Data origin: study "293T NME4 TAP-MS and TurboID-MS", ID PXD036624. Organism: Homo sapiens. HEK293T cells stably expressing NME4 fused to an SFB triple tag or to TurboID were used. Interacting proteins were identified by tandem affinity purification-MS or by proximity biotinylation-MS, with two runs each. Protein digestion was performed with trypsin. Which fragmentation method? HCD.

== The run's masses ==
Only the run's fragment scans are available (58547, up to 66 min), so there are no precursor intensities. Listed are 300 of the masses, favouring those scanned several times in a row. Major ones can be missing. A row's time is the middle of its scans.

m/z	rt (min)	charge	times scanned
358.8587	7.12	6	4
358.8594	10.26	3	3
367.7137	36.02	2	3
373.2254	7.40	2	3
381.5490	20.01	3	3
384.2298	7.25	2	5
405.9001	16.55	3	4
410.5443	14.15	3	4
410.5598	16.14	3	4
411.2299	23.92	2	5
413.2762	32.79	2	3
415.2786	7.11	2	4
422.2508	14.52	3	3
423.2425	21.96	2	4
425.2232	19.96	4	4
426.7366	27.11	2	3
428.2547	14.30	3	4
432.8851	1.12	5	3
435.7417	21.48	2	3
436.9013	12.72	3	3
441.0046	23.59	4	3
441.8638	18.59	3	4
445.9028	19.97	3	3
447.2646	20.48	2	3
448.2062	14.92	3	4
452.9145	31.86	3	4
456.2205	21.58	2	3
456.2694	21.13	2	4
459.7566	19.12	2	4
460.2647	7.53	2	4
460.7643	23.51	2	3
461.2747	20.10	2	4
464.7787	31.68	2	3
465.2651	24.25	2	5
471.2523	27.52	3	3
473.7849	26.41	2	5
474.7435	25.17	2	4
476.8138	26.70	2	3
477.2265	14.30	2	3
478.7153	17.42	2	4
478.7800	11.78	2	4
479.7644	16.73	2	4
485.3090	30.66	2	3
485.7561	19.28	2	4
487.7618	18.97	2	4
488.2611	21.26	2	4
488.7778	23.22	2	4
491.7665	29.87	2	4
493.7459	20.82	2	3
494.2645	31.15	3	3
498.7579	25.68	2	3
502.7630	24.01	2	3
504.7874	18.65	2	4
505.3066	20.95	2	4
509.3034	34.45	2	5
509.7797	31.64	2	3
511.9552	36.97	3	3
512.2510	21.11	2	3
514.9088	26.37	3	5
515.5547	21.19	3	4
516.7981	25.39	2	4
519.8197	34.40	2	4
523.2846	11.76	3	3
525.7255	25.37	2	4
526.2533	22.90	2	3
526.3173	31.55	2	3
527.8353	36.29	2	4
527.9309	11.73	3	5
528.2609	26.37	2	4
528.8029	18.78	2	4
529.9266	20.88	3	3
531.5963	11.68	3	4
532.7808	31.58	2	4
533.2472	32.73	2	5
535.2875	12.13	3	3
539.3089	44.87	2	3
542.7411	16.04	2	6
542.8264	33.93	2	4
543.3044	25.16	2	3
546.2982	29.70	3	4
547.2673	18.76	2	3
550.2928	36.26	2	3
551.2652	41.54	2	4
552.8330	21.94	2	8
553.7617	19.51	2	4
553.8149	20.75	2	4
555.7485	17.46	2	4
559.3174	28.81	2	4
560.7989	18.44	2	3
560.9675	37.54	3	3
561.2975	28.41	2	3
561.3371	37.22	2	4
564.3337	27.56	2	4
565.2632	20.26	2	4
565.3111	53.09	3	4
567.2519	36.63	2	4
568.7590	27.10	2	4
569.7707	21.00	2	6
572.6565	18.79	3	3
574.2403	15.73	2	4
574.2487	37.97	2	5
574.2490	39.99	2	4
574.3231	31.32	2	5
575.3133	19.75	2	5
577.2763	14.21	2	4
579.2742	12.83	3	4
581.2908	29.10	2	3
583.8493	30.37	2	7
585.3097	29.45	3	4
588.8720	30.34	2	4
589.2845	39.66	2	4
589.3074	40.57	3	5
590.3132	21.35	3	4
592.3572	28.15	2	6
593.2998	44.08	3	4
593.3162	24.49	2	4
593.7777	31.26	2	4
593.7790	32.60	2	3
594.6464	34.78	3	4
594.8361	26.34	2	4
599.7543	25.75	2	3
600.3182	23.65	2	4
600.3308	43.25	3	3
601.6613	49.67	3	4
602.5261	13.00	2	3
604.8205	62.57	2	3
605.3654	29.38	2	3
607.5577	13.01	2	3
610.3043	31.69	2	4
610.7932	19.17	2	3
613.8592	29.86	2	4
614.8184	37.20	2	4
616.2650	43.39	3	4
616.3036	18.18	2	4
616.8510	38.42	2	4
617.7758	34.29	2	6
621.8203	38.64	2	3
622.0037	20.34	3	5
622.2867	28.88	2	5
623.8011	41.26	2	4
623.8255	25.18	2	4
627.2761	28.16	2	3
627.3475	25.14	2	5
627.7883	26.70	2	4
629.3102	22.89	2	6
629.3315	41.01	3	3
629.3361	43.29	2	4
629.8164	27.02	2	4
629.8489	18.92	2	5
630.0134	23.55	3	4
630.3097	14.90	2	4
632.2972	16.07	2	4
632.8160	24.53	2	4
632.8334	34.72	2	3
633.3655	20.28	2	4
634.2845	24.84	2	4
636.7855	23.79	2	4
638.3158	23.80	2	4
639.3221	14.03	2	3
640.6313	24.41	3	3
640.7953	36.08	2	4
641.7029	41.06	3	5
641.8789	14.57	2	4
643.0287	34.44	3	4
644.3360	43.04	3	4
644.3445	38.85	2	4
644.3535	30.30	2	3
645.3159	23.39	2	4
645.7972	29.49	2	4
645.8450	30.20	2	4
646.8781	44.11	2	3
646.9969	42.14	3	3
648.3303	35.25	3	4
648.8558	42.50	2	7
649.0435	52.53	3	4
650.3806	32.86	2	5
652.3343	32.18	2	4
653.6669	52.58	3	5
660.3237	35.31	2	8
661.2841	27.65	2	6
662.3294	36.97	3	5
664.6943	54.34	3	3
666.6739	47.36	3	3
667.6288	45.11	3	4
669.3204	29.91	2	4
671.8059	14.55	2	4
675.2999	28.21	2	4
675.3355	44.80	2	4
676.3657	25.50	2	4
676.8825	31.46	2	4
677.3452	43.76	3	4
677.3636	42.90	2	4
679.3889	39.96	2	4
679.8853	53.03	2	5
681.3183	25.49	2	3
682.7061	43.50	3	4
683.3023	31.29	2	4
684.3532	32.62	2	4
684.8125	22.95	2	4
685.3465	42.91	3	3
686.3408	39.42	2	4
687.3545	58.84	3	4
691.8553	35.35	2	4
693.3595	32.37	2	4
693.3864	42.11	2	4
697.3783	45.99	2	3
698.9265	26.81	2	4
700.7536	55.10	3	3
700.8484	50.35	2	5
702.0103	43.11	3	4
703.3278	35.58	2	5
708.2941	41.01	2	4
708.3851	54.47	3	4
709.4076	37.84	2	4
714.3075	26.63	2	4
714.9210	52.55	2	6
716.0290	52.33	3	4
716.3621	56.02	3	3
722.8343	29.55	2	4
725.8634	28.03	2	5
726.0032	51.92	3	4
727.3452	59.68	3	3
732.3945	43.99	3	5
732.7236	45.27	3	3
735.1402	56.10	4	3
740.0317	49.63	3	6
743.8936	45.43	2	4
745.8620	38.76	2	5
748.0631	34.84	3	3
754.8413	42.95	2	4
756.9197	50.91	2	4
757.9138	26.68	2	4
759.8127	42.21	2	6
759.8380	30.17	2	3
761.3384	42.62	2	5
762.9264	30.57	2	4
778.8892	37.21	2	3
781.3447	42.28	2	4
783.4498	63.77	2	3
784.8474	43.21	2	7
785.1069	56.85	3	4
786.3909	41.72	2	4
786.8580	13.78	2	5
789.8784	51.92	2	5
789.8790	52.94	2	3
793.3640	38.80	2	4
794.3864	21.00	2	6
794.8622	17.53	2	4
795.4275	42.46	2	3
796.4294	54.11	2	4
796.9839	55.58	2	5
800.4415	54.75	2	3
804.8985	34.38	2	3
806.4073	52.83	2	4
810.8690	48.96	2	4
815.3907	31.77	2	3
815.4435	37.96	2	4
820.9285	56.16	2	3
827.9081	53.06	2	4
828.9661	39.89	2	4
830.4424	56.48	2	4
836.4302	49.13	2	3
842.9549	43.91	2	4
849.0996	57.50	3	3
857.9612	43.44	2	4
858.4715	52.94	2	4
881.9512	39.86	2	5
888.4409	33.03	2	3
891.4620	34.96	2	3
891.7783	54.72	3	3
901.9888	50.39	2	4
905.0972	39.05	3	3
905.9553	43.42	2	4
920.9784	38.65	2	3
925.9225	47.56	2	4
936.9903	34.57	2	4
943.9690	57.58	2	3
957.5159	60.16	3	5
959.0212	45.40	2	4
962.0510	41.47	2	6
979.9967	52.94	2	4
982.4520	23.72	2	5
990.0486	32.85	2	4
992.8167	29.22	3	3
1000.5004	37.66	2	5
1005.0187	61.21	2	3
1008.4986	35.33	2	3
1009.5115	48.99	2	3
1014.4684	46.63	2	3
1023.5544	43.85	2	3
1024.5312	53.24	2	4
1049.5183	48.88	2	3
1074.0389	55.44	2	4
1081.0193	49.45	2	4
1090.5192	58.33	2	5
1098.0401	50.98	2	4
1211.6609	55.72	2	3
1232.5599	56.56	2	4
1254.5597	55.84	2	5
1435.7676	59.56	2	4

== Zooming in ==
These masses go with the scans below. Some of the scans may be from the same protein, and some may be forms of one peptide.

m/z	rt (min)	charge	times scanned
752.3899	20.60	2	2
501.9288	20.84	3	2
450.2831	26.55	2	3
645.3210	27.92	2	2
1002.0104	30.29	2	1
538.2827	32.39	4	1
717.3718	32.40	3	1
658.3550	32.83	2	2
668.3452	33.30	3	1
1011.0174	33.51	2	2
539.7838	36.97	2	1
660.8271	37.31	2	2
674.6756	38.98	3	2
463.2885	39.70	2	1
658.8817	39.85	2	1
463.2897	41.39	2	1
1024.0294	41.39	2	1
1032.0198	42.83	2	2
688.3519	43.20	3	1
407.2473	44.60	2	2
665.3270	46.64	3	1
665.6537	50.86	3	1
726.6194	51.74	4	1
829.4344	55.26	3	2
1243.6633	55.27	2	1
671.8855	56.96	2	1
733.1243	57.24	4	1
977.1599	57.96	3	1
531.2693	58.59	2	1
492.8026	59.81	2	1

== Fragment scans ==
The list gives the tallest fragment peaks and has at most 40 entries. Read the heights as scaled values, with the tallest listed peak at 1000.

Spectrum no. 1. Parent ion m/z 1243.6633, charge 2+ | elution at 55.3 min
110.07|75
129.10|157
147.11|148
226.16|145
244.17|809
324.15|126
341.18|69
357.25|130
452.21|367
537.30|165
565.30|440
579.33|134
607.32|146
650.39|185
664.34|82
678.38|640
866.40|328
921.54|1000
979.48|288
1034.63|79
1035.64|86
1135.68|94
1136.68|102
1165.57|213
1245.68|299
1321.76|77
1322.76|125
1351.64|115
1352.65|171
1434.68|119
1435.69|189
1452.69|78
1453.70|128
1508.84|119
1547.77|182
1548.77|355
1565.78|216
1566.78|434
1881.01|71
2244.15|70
Likeliest peptide: LVEQHGSDIWWTLPPEQLLPK
Certainty: 99%
From: Isoleucine--tRNA ligase, mitochondrial (IARS2, Q9NSE4)
Peak assignments: 110.07 H immonium, 129.10 y1-H2O, 147.11 y1, 226.16 y2-H2O, 244.17 y2, 324.15 int PPE, 357.25 y3, 452.21 int PPEQ, 565.30 int PPEQL, 579.33 a5, 607.32 b5, 664.34 b6, 678.38 int PPEQLL, 866.40 b8, 921.54 y8, 979.48 b9, 1034.63 y9, 1035.64 y9 isotope, 1135.68 y10, 1136.68 y10 isotope, 1165.57 b10, 1321.76 y11, 1351.64 b11, 1352.65 b11 isotope, 1434.68 b12-H2O, 1435.69 b12-H2O isotope, 1452.69 b12, 1453.70 b12 isotope, 1547.77 b13-H2O, 1565.78 b13

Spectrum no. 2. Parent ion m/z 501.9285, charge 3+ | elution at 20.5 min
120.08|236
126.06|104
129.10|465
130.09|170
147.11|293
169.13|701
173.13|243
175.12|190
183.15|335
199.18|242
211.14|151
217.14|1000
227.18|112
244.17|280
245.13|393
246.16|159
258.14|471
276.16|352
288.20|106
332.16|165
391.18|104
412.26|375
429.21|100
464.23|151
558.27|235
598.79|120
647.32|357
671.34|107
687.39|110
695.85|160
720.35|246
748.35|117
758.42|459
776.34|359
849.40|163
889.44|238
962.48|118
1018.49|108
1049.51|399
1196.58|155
Likeliest peptide: IPPFSLESNKDEK
Certainty: 99%
From: Polymerase delta-interacting protein 2 (POLDIP2, Q9Y2S7)
Peak assignments: 120.08 F immonium, 129.10 y1-H2O, 130.09 y1-NH3, 147.11 y1, 183.15 a2, 211.14 b2, 258.14 y2-H2O, 276.16 y2, 332.16 int PFS, 391.18 y3, 429.21 int PPFS, 464.23 y12^3+, 598.79 y10^2+, 647.32 y11^2+, 671.34 int PPFSLE, 695.85 y12^2+, 720.35 y6, 849.40 y7, 962.48 y8, 1049.51 y9, 1196.58 y10

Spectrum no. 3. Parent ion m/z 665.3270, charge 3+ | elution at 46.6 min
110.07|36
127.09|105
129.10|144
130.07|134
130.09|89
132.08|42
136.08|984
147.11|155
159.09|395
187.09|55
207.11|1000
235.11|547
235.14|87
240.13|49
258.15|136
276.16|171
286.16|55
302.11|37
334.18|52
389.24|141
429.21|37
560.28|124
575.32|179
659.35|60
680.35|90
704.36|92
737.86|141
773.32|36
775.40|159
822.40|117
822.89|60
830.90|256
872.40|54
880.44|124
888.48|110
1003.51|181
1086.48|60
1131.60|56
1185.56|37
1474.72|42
Likeliest peptide: AYVWDNNKDLAEWLEK
Certainty: 99%
From: Acetyl-CoA carboxylase 1 (ACACA, Q13085)
Peak assignments: 129.10 y1-H2O, 130.09 y1-NH3, 136.08 Y immonium, 147.11 y1, 159.09 W immonium, 207.11 a2, 235.11 b2, 258.15 y2-H2O, 276.16 y2, 286.16 int VW, 302.11 int WD, 334.18 b3, 389.24 y3, 575.32 y4, 680.35 y11^2+, 704.36 y5, 737.86 y12^2+, 775.40 y6, 830.90 y13^2+, 880.44 y14^2+, 888.48 y7, 1003.51 y8, 1131.60 y9, 1474.72 y12

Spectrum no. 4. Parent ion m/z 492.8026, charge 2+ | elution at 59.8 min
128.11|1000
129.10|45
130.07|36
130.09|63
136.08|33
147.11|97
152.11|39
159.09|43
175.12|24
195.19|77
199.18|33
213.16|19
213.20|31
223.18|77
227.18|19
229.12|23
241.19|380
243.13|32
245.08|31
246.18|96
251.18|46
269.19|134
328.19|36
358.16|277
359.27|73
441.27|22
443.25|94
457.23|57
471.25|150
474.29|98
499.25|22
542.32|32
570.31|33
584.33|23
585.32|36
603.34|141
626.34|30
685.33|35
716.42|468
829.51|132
Likeliest peptide: [+42.0106]-LLLEDLVK
Certainty: 85%
From: Acetyl-CoA carboxylase 1 (ACACA, Q13085)
Peak assignments: 128.11 a1, 129.10 y1-H2O, 130.09 y1-NH3, 147.11 y1, 199.18 int LL-CO, 213.16 int LV, 227.18 int LL, 229.12 int DL, 241.19 a2, 243.13 int LE, 245.08 int ED, 246.18 y2, 251.18 b2-H2O, 269.19 b2, 328.19 int DLV, 358.16 int LED, 359.27 y3, 457.23 int EDLV, 471.25 int LLED, 474.29 y4, 585.32 y5-H2O, 603.34 y5, 626.34 b5, 716.42 y6, 829.51 y7

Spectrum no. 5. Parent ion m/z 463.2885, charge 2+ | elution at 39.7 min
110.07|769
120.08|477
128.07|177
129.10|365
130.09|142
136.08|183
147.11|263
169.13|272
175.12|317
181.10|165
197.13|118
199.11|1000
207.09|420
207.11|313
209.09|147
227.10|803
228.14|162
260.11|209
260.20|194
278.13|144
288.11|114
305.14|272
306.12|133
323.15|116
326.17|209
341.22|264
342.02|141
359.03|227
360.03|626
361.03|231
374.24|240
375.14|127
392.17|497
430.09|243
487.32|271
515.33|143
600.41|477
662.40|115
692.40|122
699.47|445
Likeliest peptide: [+26.0157]-EAVLLNLK
Certainty: 85%
From: Large ribosomal subunit protein mL44 (MRPL44, Q9H9J2)
Peak assignments: 128.07 a1, 129.10 y1-H2O, 130.09 y1-NH3, 147.11 y1, 199.11 a2, 209.09 b2-H2O, 227.10 b2, 260.20 y2, 326.17 b3, 341.22 int LLN, 374.24 y3, 487.32 y4, 600.41 y5, 699.47 y6

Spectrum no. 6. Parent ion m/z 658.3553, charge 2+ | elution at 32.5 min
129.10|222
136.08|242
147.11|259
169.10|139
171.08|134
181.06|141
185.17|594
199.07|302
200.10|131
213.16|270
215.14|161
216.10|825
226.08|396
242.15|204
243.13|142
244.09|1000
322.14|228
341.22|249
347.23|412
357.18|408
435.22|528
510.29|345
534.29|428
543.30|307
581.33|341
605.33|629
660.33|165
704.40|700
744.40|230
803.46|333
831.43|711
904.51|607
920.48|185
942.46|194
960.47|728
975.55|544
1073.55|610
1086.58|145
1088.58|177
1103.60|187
Likeliest peptide: KNLGAPEGIGSGSK selected as M+1
Certainty: 80%
From: Isoform 5 of Immunoglobulin-like and fibronectin type III domain-containing protein 1 (IGFN1, Q86VF2-5), if the peptide is right
Peak assignments: 129.10 y1-H2O, 147.11 y1, 435.22 y5, 605.33 y7, 831.43 y9, 920.48 b10-NH3, 942.46 y11-NH3

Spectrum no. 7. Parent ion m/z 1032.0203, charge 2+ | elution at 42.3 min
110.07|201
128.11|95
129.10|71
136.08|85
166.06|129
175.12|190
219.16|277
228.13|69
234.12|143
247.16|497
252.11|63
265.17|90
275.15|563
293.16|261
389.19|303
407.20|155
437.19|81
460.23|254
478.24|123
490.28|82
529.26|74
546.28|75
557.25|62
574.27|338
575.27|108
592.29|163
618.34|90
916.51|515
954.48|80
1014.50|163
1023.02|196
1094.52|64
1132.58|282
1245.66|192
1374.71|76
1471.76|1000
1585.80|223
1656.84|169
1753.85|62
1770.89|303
Likeliest peptide: [+42.0106]-IHNANPELTDGQIQAMLR
Certainty: 85%
From: Acetyl-CoA carboxylase 1 (ACACA, Q13085)
Peak assignments: 110.07 H immonium, 128.11 a1, 175.12 y1, 252.11 int HN, 265.17 a2, 275.15 b2-H2O, 293.16 b2, 389.19 b3-H2O, 407.20 b3, 437.19 int HNAN, 460.23 b4-H2O, 478.24 b4, 490.28 y4, 574.27 b10^2+, 592.29 b5, 618.34 y5, 916.51 y8, 954.48 y17^2+, 1014.50 b9-H2O, 1023.02 precursor-H2O^2+, 1132.58 y10, 1245.66 y11, 1374.71 y12, 1471.76 y13, 1585.80 y14, 1656.84 y15, 1753.85 y16-NH3, 1770.89 y16

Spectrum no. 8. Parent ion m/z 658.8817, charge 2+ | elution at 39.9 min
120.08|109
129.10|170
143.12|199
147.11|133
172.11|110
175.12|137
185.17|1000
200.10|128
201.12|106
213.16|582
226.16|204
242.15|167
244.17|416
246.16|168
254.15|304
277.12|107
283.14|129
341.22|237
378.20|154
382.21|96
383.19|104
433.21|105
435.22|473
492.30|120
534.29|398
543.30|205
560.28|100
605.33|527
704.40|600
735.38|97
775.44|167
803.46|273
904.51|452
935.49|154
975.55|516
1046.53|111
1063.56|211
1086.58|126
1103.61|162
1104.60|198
Likeliest peptide: VLQATVVAVGSGSK selected as M+1
Certainty: 90%
From: 10 kDa heat shock protein, mitochondrial (HSPE1, P61604)
Peak assignments: 129.10 y1-H2O, 147.11 y1, 172.11 int QA-CO, 185.17 a2, 200.10 int QA, 201.12 int TV, 213.16 b2, 242.15 int LQ, 341.22 b3, 378.20 y4, 435.22 y5, 534.29 y6, 543.30 y12-H2O^2+, 605.33 y7, 704.40 y8, 803.46 y9, 904.51 y10, 975.55 y11, 1086.58 y12-NH3, 1103.61 y12, 1104.60 y12 isotope

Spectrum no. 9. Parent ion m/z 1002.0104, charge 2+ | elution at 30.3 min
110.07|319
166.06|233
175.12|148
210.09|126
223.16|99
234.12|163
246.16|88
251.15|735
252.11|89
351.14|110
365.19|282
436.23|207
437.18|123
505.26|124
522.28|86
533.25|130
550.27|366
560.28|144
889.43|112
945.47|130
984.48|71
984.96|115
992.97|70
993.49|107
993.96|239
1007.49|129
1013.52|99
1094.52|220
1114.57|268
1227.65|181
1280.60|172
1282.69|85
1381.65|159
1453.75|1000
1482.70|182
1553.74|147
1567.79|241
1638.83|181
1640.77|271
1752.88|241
Likeliest peptide: IHNANPELTD[-18.0106]GQIQAMLR
Certainty: 70%
Next best: IHNANPELT[-18.0106]DGQIQAMLR (5%)
From: Acetyl-CoA carboxylase 1 (ACACA, Q13085), if the peptide is right
Peak assignments (first sequence): 110.07 H immonium, 175.12 y1, 223.16 a2, 251.15 b2, 252.11 int HN, 365.19 b3, 436.23 b4, 522.28 a5, 533.25 b5-NH3, 550.27 b5, 945.47 y17^2+, 1013.52 y9, 1114.57 y10, 1227.65 y11, 1453.75 y13, 1567.79 y14, 1638.83 y15, 1752.88 y16

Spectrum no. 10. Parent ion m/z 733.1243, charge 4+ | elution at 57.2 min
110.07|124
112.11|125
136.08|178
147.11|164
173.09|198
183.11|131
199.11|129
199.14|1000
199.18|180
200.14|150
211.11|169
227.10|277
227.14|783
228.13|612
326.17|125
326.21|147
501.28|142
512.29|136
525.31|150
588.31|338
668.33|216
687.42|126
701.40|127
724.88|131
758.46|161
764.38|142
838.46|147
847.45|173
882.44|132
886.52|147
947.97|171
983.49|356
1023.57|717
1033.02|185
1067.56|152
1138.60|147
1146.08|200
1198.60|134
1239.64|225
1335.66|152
Likeliest peptide: [+26.0157]-SLVQANPEVAMDSIIHMTQHISPTQR
Certainty: 80%
From: Acetyl-CoA carboxylase 1 (ACACA, Q13085), if the peptide is right
Peak assignments: 110.07 H immonium, 199.14 a2, 200.14 int VQ-CO, 227.10 int PE, 227.14 b2, 228.13 int VQ, 326.17 int PEV, 326.21 b3, 501.28 y4, 525.31 b5, 588.31 y5, 668.33 y11^2+, 701.40 y6, 724.88 y12^2+, 764.38 y20^3+, 838.46 y7, 882.44 y15^2+, 947.97 y16^2+, 983.49 y17^2+, 1033.02 y18^2+, 1067.56 y9, 1146.08 y20^2+, 1198.60 y10, 1335.66 y11

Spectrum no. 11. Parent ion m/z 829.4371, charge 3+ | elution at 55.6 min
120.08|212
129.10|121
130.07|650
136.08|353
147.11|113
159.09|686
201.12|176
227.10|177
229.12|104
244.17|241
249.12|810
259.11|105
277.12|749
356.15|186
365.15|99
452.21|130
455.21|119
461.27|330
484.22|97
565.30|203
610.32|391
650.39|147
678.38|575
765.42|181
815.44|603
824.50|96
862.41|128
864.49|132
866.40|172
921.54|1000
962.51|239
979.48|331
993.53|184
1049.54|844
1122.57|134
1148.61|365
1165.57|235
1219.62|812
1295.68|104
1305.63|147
The same neutral mass as scan 1, in a different charge state and at about the same time. Shared peaks include that scan's b8, b9, b10, y1, y2 and y8.
Likeliest peptide: LVEQHGSDIWWTLPPEQLLPK
Certainty: 90%
From: Isoleucine--tRNA ligase, mitochondrial (IARS2, Q9NSE4)
Peak assignments: 129.10 y1-H2O, 147.11 y1, 159.09 W immonium, 244.17 y2, 452.21 int PPEQ, 461.27 y8^2+, 565.30 int PPEQL, 678.38 int PPEQLL, 824.50 y7, 866.40 b8, 921.54 y8, 979.48 b9, 1165.57 b10

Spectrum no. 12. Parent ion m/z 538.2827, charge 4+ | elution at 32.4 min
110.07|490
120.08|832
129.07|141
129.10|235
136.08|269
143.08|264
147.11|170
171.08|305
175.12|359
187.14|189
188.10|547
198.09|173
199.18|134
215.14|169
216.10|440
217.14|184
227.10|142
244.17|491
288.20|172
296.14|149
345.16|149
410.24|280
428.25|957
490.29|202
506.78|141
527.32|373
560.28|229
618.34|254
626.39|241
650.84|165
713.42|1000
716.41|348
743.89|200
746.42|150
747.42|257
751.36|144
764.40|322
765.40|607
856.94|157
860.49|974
Likeliest peptide: KIHN[+0.9840]ANPELTDGQIQAMLR
Certainty: 25%
Next best: KIHNAN[+0.9840]PELTDGQIQAMLR (20%); KIHNANPELTDGQ[+0.9840]IQAMLR (5%)
From: Acetyl-CoA carboxylase 1 (ACACA, Q13085), if the peptide is right
Peak assignments (first sequence): 110.07 H immonium, 175.12 y1, 288.20 y2, 490.29 y4, 618.34 y5

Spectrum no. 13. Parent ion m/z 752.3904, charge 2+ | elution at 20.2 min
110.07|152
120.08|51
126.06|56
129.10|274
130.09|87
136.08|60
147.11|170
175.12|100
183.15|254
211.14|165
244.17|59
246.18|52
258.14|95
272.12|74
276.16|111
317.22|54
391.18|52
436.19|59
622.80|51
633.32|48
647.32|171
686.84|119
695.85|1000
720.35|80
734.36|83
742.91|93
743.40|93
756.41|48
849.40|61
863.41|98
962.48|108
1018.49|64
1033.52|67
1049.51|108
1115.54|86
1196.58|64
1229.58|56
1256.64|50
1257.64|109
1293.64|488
The same neutral mass as scan 2, at another charge and at about the same time. The peaks in common include that scan's y3, y6, y7, y8, y9, y10, y11^2+ and y12^2+.
Likeliest peptide: IPPFSLESNKDEK
Certainty: 99%
From: Polymerase delta-interacting protein 2 (POLDIP2, Q9Y2S7)
Peak assignments: 120.08 F immonium, 129.10 y1-H2O, 130.09 y1-NH3, 147.11 y1, 183.15 a2, 211.14 b2, 258.14 y2-H2O, 276.16 y2, 391.18 y3, 633.32 y5, 647.32 y11^2+, 686.84 y12-H2O^2+, 695.85 y12^2+, 720.35 y6, 849.40 y7, 962.48 y8, 1049.51 y9, 1196.58 y10, 1293.64 y11

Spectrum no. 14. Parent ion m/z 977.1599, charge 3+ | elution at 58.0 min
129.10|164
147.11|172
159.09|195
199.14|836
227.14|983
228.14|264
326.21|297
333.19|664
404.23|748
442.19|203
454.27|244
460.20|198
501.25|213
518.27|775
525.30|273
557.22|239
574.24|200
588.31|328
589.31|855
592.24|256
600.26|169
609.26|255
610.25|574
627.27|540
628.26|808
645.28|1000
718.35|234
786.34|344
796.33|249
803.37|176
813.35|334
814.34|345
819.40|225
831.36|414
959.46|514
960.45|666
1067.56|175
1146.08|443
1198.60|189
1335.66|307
Likeliest peptide: [+26.0157]-SLVQANPEVAMDSIIHMTQHISPTQR
Certainty: 35%
From: Acetyl-CoA carboxylase 1 (ACACA, Q13085), if the peptide is right
Peak assignments: 199.14 a2, 227.14 b2, 326.21 b3, 404.23 y3, 454.27 b4, 525.30 b5, 588.31 y5, 1067.56 y9, 1146.08 y20^2+, 1198.60 y10, 1335.66 y11

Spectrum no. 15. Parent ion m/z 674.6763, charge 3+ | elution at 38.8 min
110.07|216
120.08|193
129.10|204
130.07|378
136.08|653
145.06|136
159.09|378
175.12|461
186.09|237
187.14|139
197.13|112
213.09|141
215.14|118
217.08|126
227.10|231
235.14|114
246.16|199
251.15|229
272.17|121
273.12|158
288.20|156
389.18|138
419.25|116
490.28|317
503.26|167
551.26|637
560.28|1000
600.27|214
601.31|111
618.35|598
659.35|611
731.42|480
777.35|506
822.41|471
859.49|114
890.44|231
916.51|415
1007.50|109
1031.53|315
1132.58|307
Compared with scan 7, the neutral mass is about 41.02 Da lighter. Shared peaks include scan 7's y1, y4, y5, y8 and y10. Shifted by that mass: scan 7's b5 to 551.26.
Likeliest peptide: IHNAN[+0.9840]PELTDGQIQAMLR
Certainty: 50%
Next best: IHN[+0.9840]ANPELTDGQIQAMLR (45%)
From: Acetyl-CoA carboxylase 1 (ACACA, Q13085)
Peak assignments (first sequence): 110.07 H immonium, 175.12 y1, 186.09 int NA, 187.14 int LT-CO, 197.13 int LT-H2O, 213.09 int N[+0.9840]P, 215.14 int LT, 217.08 int TD, 227.10 int PE, 251.15 b2, 288.20 y2, 389.18 b7^2+, 419.25 y3, 490.28 y4, 551.26 b5, 601.31 y5-NH3, 618.35 y5, 731.42 y6, 777.35 b7, 859.49 y7, 890.44 b8, 916.51 y8, 1031.53 y9, 1132.58 y10

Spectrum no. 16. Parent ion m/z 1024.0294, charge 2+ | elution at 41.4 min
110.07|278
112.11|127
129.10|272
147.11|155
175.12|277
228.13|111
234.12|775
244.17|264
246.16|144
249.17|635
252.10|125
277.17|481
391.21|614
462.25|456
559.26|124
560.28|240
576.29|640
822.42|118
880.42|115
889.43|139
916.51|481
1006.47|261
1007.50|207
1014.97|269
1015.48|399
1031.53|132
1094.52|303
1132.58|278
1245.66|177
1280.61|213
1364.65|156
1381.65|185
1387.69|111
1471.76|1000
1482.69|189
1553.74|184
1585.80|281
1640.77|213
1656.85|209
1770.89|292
Against scan 7, this peptide measures about 15.98 Da lighter. Recurring here: scan 7's y1, y8, y10, y11, y13, y14, y15 and y16. Moved by the same mass: scan 7's b5 to 576.29.
Likeliest peptide: [+26.0157]-IHNANPELTDGQIQAMLR
Certainty: 90%
From: Acetyl-CoA carboxylase 1 (ACACA, Q13085)
Peak assignments: 110.07 H immonium, 112.11 a1, 175.12 y1, 249.17 a2, 277.17 b2, 391.21 b3, 462.25 b4, 559.26 b5-NH3, 576.29 b5, 916.51 y8, 1031.53 y9, 1132.58 y10, 1245.66 y11, 1471.76 y13, 1585.80 y14, 1656.85 y15, 1770.89 y16

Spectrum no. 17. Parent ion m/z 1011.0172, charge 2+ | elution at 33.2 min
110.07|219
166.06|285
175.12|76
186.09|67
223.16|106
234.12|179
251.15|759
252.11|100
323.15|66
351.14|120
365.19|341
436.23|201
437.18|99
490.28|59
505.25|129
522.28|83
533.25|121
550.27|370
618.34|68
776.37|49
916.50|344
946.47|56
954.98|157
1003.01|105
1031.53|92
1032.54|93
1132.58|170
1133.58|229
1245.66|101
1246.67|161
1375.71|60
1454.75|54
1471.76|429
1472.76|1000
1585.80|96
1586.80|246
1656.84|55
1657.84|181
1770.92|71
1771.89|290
Against scan 16, this peptide measures about 26.02 Da lighter. Recurring here: scan 16's y1, y8, y9, y10, y11, y13, y14 and y15. Moved by the same mass: scan 16's b3 to 365.19, b4 to 436.23, b5 to 550.27.
Likeliest peptide: IHNANPELTDGQIQAMLR
Certainty: 99%
From: Acetyl-CoA carboxylase 1 (ACACA, Q13085)
Peak assignments: 110.07 H immonium, 175.12 y1, 186.09 int NA, 223.16 a2, 251.15 b2, 252.11 int HN, 323.15 int HNA, 365.19 b3, 436.23 b4, 490.28 y4, 522.28 a5, 533.25 b5-NH3, 550.27 b5, 618.34 y5, 776.37 b7, 916.50 y8, 1031.53 y9, 1032.54 y9 isotope, 1132.58 y10, 1133.58 y10 isotope, 1245.66 y11, 1471.76 y13, 1585.80 y14, 1656.84 y15

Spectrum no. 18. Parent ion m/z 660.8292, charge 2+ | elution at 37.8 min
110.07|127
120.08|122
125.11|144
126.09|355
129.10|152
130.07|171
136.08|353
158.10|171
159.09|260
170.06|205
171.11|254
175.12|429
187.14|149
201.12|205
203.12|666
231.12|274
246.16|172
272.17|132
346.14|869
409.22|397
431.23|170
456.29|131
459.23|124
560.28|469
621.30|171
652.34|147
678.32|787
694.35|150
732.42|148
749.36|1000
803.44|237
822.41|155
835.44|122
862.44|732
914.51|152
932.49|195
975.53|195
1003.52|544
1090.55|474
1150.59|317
Likeliest peptide: MVDILAGPDAYR
Certainty: 90%
From: Mitochondrial tRNA methylthiotransferase CDK5RAP1 (CDK5RAP1, Q96SZ6)
Peak assignments: 136.08 Y immonium, 175.12 y1, 203.12 a2, 231.12 b2, 346.14 b3, 409.22 y3, 431.23 a4, 459.23 b4, 621.30 y5, 678.32 y6, 749.36 y7, 862.44 y8, 975.53 y9, 1090.55 y10

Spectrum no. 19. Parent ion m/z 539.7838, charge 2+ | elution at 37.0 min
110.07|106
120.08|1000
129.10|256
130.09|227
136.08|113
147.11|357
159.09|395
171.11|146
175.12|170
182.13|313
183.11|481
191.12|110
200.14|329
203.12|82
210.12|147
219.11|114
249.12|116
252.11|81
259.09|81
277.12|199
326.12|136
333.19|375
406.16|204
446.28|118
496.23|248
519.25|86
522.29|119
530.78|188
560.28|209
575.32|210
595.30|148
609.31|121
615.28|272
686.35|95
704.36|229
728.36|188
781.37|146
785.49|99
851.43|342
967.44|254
Likeliest peptide: QVFEELWK
Certainty: 99%
From: Glutamyl-tRNA(Gln) amidotransferase subunit B, mitochondrial (GATB, O75879)
Peak assignments: 120.08 F immonium, 129.10 y1-H2O, 130.09 y1-NH3, 147.11 y1, 159.09 W immonium, 200.14 a2, 210.12 b2-H2O, 249.12 int FE-CO, 259.09 int EE, 277.12 int FE, 333.19 y2, 406.16 int FEE, 446.28 y3, 519.25 int FEEL, 530.78 precursor-H2O^2+, 575.32 y4, 615.28 b5-H2O, 686.35 y5-H2O, 704.36 y5, 728.36 b6-H2O, 851.43 y6

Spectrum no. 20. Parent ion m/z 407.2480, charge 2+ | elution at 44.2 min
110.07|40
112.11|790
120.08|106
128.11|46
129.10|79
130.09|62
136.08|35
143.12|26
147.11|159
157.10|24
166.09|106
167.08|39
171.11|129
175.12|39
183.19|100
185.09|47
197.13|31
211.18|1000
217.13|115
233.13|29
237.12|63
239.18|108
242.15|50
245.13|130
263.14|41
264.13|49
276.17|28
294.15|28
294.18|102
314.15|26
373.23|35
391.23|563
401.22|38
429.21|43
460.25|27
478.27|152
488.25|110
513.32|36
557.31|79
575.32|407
Likeliest peptide: not identified

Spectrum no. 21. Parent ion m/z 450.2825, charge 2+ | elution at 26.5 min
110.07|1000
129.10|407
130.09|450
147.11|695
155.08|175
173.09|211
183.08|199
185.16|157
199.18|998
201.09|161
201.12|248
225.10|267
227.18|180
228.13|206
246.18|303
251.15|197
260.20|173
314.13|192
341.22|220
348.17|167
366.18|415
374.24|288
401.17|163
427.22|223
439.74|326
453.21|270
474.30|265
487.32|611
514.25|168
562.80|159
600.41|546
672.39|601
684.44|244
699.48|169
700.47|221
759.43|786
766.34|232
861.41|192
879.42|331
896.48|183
Relative to scan 5, this peptide measures about 26.01 Da lighter. Shared peaks include that scan's y1, y2, y3, y4, y5 and y6. Moved by the same mass: that scan's b2 to 201.09.
Likeliest peptide: EAVLLNLK
Certainty: 99%
From: Large ribosomal subunit protein mL44 (MRPL44, Q9H9J2)
Peak assignments: 129.10 y1-H2O, 130.09 y1-NH3, 147.11 y1, 173.09 a2, 183.08 b2-H2O, 201.09 b2, 260.20 y2, 341.22 int LLN, 374.24 y3, 487.32 y4, 600.41 y5, 699.48 y6

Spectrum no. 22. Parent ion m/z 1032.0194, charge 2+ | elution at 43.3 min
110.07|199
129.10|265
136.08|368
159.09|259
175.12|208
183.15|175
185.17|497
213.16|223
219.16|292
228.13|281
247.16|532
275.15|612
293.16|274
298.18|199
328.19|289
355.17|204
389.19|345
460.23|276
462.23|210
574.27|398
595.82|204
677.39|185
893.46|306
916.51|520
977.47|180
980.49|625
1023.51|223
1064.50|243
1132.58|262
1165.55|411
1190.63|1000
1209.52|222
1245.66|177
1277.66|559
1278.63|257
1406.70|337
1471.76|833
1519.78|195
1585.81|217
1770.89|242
Likeliest peptide: [+42.0106]-IHNANPELTDGQIQAMLR
Certainty: 30%
From: Acetyl-CoA carboxylase 1 (ACACA, Q13085), if the peptide is right
Peak assignments: 110.07 H immonium, 175.12 y1, 275.15 b2-H2O, 293.16 b2, 389.19 b3-H2O, 460.23 b4-H2O, 574.27 b10^2+, 916.51 y8, 1023.51 precursor-NH3^2+, 1132.58 y10, 1245.66 y11, 1471.76 y13, 1585.81 y14, 1770.89 y16

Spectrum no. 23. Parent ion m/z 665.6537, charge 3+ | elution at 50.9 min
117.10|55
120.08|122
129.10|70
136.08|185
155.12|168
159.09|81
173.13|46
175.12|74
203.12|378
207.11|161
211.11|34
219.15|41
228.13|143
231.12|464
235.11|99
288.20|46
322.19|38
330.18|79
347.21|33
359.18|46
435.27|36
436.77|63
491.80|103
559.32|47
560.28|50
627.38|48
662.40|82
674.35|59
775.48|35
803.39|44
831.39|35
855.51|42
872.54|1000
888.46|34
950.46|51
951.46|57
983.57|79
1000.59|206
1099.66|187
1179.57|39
Likeliest peptide: not identified

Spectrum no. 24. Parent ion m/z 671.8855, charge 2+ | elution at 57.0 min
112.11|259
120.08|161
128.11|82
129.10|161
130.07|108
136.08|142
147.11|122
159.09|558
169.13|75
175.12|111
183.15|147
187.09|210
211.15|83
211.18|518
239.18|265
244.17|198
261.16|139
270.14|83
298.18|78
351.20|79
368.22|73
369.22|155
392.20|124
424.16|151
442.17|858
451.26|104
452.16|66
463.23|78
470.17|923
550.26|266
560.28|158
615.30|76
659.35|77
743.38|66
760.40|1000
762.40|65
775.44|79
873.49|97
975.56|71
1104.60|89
Likeliest peptide: [+26.0157]-VLETVGVFEVPK
Certainty: 40%
From: Polymerase delta-interacting protein 2 (POLDIP2, Q9Y2S7), if the peptide is right
Peak assignments: 120.08 F immonium, 129.10 y1-H2O, 147.11 y1, 211.18 a2, 239.18 b2, 244.17 y2, 368.22 b3, 451.26 b4-H2O, 775.44 y7, 975.56 y9, 1104.60 y10

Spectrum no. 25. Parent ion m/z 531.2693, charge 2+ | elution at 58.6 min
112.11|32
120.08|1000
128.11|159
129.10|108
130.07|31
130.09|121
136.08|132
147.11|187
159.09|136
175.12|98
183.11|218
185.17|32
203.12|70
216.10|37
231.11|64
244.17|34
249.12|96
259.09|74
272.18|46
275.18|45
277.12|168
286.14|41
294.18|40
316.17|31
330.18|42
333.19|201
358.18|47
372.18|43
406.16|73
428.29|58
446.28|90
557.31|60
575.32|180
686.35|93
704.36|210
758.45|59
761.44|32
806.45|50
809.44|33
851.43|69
Compared with scan 19, this peptide measures about 17.03 Da lighter. Recurring here: scan 19's y1, y2, y3, y4, y5 and y6.
Likeliest peptide: [-17.0265]-QVFEELWK
Certainty: 99%
From: Glutamyl-tRNA(Gln) amidotransferase subunit B, mitochondrial (GATB, O75879)
Peak assignments: 120.08 F immonium, 129.10 y1-H2O, 130.09 y1-NH3, 147.11 y1, 159.09 W immonium, 183.11 a2, 249.12 int FE-CO, 259.09 int EE, 277.12 int FE, 316.17 y2-NH3, 330.18 a3, 333.19 y2, 358.18 b3, 372.18 int EEL, 406.16 int FEE, 446.28 y3, 557.31 y4-H2O, 575.32 y4, 686.35 y5-H2O, 704.36 y5, 851.43 y6

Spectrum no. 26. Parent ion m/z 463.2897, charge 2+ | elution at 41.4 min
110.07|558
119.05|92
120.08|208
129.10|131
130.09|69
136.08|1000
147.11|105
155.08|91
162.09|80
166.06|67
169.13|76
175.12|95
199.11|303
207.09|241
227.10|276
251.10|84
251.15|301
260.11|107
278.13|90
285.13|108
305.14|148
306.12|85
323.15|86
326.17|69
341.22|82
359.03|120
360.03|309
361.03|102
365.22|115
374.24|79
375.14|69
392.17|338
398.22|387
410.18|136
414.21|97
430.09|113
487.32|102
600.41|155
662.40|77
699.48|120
The same precursor as scan 5, but 2 min later. Recurring here: that scan's b2, b3, y1, y3, y4, y5 and y6.
Likeliest peptide: [+26.0157]-EAVLLNLK
Certainty: 85%
From: Large ribosomal subunit protein mL44 (MRPL44, Q9H9J2)
Peak assignments: 129.10 y1-H2O, 130.09 y1-NH3, 147.11 y1, 199.11 a2, 227.10 b2, 326.17 b3, 374.24 y3, 487.32 y4, 600.41 y5, 699.48 y6

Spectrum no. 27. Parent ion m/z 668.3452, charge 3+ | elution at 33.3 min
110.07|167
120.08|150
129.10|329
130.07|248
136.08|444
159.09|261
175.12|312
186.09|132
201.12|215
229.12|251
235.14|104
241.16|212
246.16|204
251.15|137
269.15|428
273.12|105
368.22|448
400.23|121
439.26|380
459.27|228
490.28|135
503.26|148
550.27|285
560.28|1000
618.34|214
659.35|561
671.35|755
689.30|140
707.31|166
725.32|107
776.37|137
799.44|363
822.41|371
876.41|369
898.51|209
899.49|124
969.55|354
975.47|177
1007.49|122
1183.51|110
Likeliest peptide: IHNANPELT[-18.0106]DGQIQAMLR
Certainty: 20%
Next best: IHNANPELTD[-18.0106]GQIQAMLR (20%)
From: Acetyl-CoA carboxylase 1 (ACACA, Q13085), if the peptide is right
Peak assignments (first sequence): 110.07 H immonium, 175.12 y1, 251.15 b2, 490.28 y4, 550.27 b5, 618.34 y5, 776.37 b7

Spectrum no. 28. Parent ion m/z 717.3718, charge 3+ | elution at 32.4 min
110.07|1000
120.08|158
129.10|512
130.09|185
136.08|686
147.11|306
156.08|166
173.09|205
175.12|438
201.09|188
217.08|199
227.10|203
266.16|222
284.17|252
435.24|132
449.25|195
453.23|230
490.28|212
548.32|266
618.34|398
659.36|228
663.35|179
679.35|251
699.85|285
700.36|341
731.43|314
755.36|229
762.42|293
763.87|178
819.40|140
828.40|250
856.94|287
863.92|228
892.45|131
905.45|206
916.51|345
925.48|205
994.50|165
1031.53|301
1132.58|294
Against scan 17, this peptide measures about 129.07 Da heavier. The peaks in common include scan 17's y1, y4, y5, y8, y9 and y10. Moved by the same mass: scan 17's b5 to 679.35 (b6 here), b7 to 905.45 (b8 here).
Likeliest peptide: KIHNAN[+0.9840]PELTDGQIQAMLR
Certainty: 50%
Next best: KIHN[+0.9840]ANPELTDGQIQAMLR (45%)
From: Acetyl-CoA carboxylase 1 (ACACA, Q13085)
Peak assignments (first sequence): 110.07 H immonium, 175.12 y1, 453.23 b8^2+, 490.28 y4, 618.34 y5, 679.35 b6, 731.43 y6, 905.45 b8, 916.51 y8, 1031.53 y9, 1132.58 y10

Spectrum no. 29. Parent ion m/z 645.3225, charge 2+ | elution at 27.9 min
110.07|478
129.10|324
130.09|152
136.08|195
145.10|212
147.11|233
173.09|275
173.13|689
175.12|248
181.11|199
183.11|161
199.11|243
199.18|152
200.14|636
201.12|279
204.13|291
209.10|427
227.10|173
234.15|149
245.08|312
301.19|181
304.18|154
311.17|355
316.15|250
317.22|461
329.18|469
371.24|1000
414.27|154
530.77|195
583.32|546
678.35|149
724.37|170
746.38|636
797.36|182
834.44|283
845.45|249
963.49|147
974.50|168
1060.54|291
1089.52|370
Likeliest peptide: SLDEVYPDPVR
Certainty: 99%
From: Alanine--tRNA ligase, mitochondrial (AARS2, Q5JTZ9)
Peak assignments: 136.08 Y immonium, 173.13 a2, 175.12 y1, 183.11 b2-H2O, 201.12 b2, 316.15 b3, 371.24 y3, 583.32 y5, 746.38 y6, 845.45 y7, 974.50 y8, 1089.52 y9
Likely interfering peptide: NLPEGVAMEVTK [z=2] - 147.11 y1, 678.35 y6, 834.44 y8, 963.49 y9, 1060.54 y10

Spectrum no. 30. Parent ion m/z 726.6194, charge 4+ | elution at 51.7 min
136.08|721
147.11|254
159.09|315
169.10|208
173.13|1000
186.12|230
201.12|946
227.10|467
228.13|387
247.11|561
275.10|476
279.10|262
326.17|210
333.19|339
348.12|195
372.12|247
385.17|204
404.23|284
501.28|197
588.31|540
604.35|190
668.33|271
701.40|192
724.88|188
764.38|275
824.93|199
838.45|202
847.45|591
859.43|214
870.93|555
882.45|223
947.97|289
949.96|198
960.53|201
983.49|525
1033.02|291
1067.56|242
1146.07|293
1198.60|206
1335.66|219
Likeliest peptide: SLVQANPEVAMDSIIHMTQHISPTQR
Certainty: 99%
From: Acetyl-CoA carboxylase 1 (ACACA, Q13085)
Peak assignments: 173.13 a2, 201.12 b2, 227.10 int PE, 228.13 int VQ, 326.17 int PEV, 404.23 y3, 501.28 y4, 588.31 y5, 668.33 y11^2+, 701.40 y6, 724.88 y12^2+, 764.38 y20^3+, 824.93 y14^2+, 838.45 y7, 882.45 y15^2+, 947.97 y16^2+, 983.49 y17^2+, 1033.02 y18^2+, 1067.56 y9, 1146.07 y20^2+, 1198.60 y10, 1335.66 y11

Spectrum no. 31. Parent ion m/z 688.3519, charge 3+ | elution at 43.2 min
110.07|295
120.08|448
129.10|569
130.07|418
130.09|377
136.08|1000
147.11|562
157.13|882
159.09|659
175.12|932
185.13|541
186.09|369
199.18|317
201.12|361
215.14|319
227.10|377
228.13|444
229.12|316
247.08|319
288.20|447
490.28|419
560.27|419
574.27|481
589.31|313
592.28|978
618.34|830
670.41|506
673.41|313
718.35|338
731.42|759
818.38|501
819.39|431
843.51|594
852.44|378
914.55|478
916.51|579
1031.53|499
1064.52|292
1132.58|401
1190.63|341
The same neutral mass as scan 7, in a different charge state. The peaks in common include that scan's b5, b10^2+, y1, y4, y5, y8 and y10.
Likeliest peptide: [+42.0106]-IHNANPELTDGQIQAMLR
Certainty: 85%
From: Acetyl-CoA carboxylase 1 (ACACA, Q13085)
Peak assignments: 110.07 H immonium, 175.12 y1, 288.20 y2, 490.28 y4, 574.27 b10^2+, 592.28 b5, 618.34 y5, 731.42 y6, 818.38 b7, 916.51 y8, 1031.53 y9, 1132.58 y10

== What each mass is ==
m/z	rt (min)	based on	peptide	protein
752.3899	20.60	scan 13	IPPFSLESNKDEK	POLDIP2
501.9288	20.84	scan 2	IPPFSLESNKDEK	POLDIP2
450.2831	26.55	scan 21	EAVLLNLK	MRPL44
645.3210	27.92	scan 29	SLDEVYPDPVR	AARS2
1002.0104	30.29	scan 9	IHNANPELTD[-18.0106]GQIQAMLR (uncertain)	ACACA, if the peptide is right
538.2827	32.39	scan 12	KIHN[+0.9840]ANPELTDGQIQAMLR (only a guess)	ACACA, if the peptide is right
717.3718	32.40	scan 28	KIHNAN[+0.9840]PELTDGQIQAMLR (site uncertain)	ACACA
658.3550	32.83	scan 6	KNLGAPEGIGSGSK selected as M+1 (uncertain)	IGFN1, if the peptide is right
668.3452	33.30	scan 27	IHNANPELT[-18.0106]DGQIQAMLR (only a guess)	ACACA, if the peptide is right
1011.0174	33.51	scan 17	IHNANPELTDGQIQAMLR	ACACA
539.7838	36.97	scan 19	QVFEELWK	GATB
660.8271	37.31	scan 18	MVDILAGPDAYR	CDK5RAP1
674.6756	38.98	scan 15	IHNAN[+0.9840]PELTDGQIQAMLR (site uncertain)	ACACA
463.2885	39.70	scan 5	[+26.0157]-EAVLLNLK	MRPL44
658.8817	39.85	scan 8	VLQATVVAVGSGSK selected as M+1	HSPE1
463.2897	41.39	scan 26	[+26.0157]-EAVLLNLK	MRPL44
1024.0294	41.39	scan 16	[+26.0157]-IHNANPELTDGQIQAMLR	ACACA
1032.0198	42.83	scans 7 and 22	[+42.0106]-IHNANPELTDGQIQAMLR	ACACA
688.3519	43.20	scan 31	[+42.0106]-IHNANPELTDGQIQAMLR	ACACA
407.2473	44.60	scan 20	unknown	-
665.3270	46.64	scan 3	AYVWDNNKDLAEWLEK	ACACA
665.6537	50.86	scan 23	unknown	-
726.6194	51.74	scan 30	SLVQANPEVAMDSIIHMTQHISPTQR	ACACA
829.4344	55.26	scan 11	LVEQHGSDIWWTLPPEQLLPK	IARS2
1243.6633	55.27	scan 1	LVEQHGSDIWWTLPPEQLLPK	IARS2
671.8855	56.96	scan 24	[+26.0157]-VLETVGVFEVPK (only a guess)	POLDIP2, if the peptide is right
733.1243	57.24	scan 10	[+26.0157]-SLVQANPEVAMDSIIHMTQHISPTQR (uncertain)	ACACA, if the peptide is right
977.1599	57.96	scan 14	[+26.0157]-SLVQANPEVAMDSIIHMTQHISPTQR (only a guess)	ACACA, if the peptide is right
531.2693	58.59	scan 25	[-17.0265]-QVFEELWK	GATB
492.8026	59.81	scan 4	[+42.0106]-LLLEDLVK	ACACA

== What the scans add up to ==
- Scans 3, 4, 7, 15, 16, 17, 28, 30 and 31: 5 peptides of Acetyl-CoA carboxylase 1 (ACACA, Q13085). These scans cover residues 2222-2229, 2231-2249, 2261-2276 and 2306-2331 of its 2346 residues. Scans 9, 10, 12, 14, 22 and 27 may belong here too.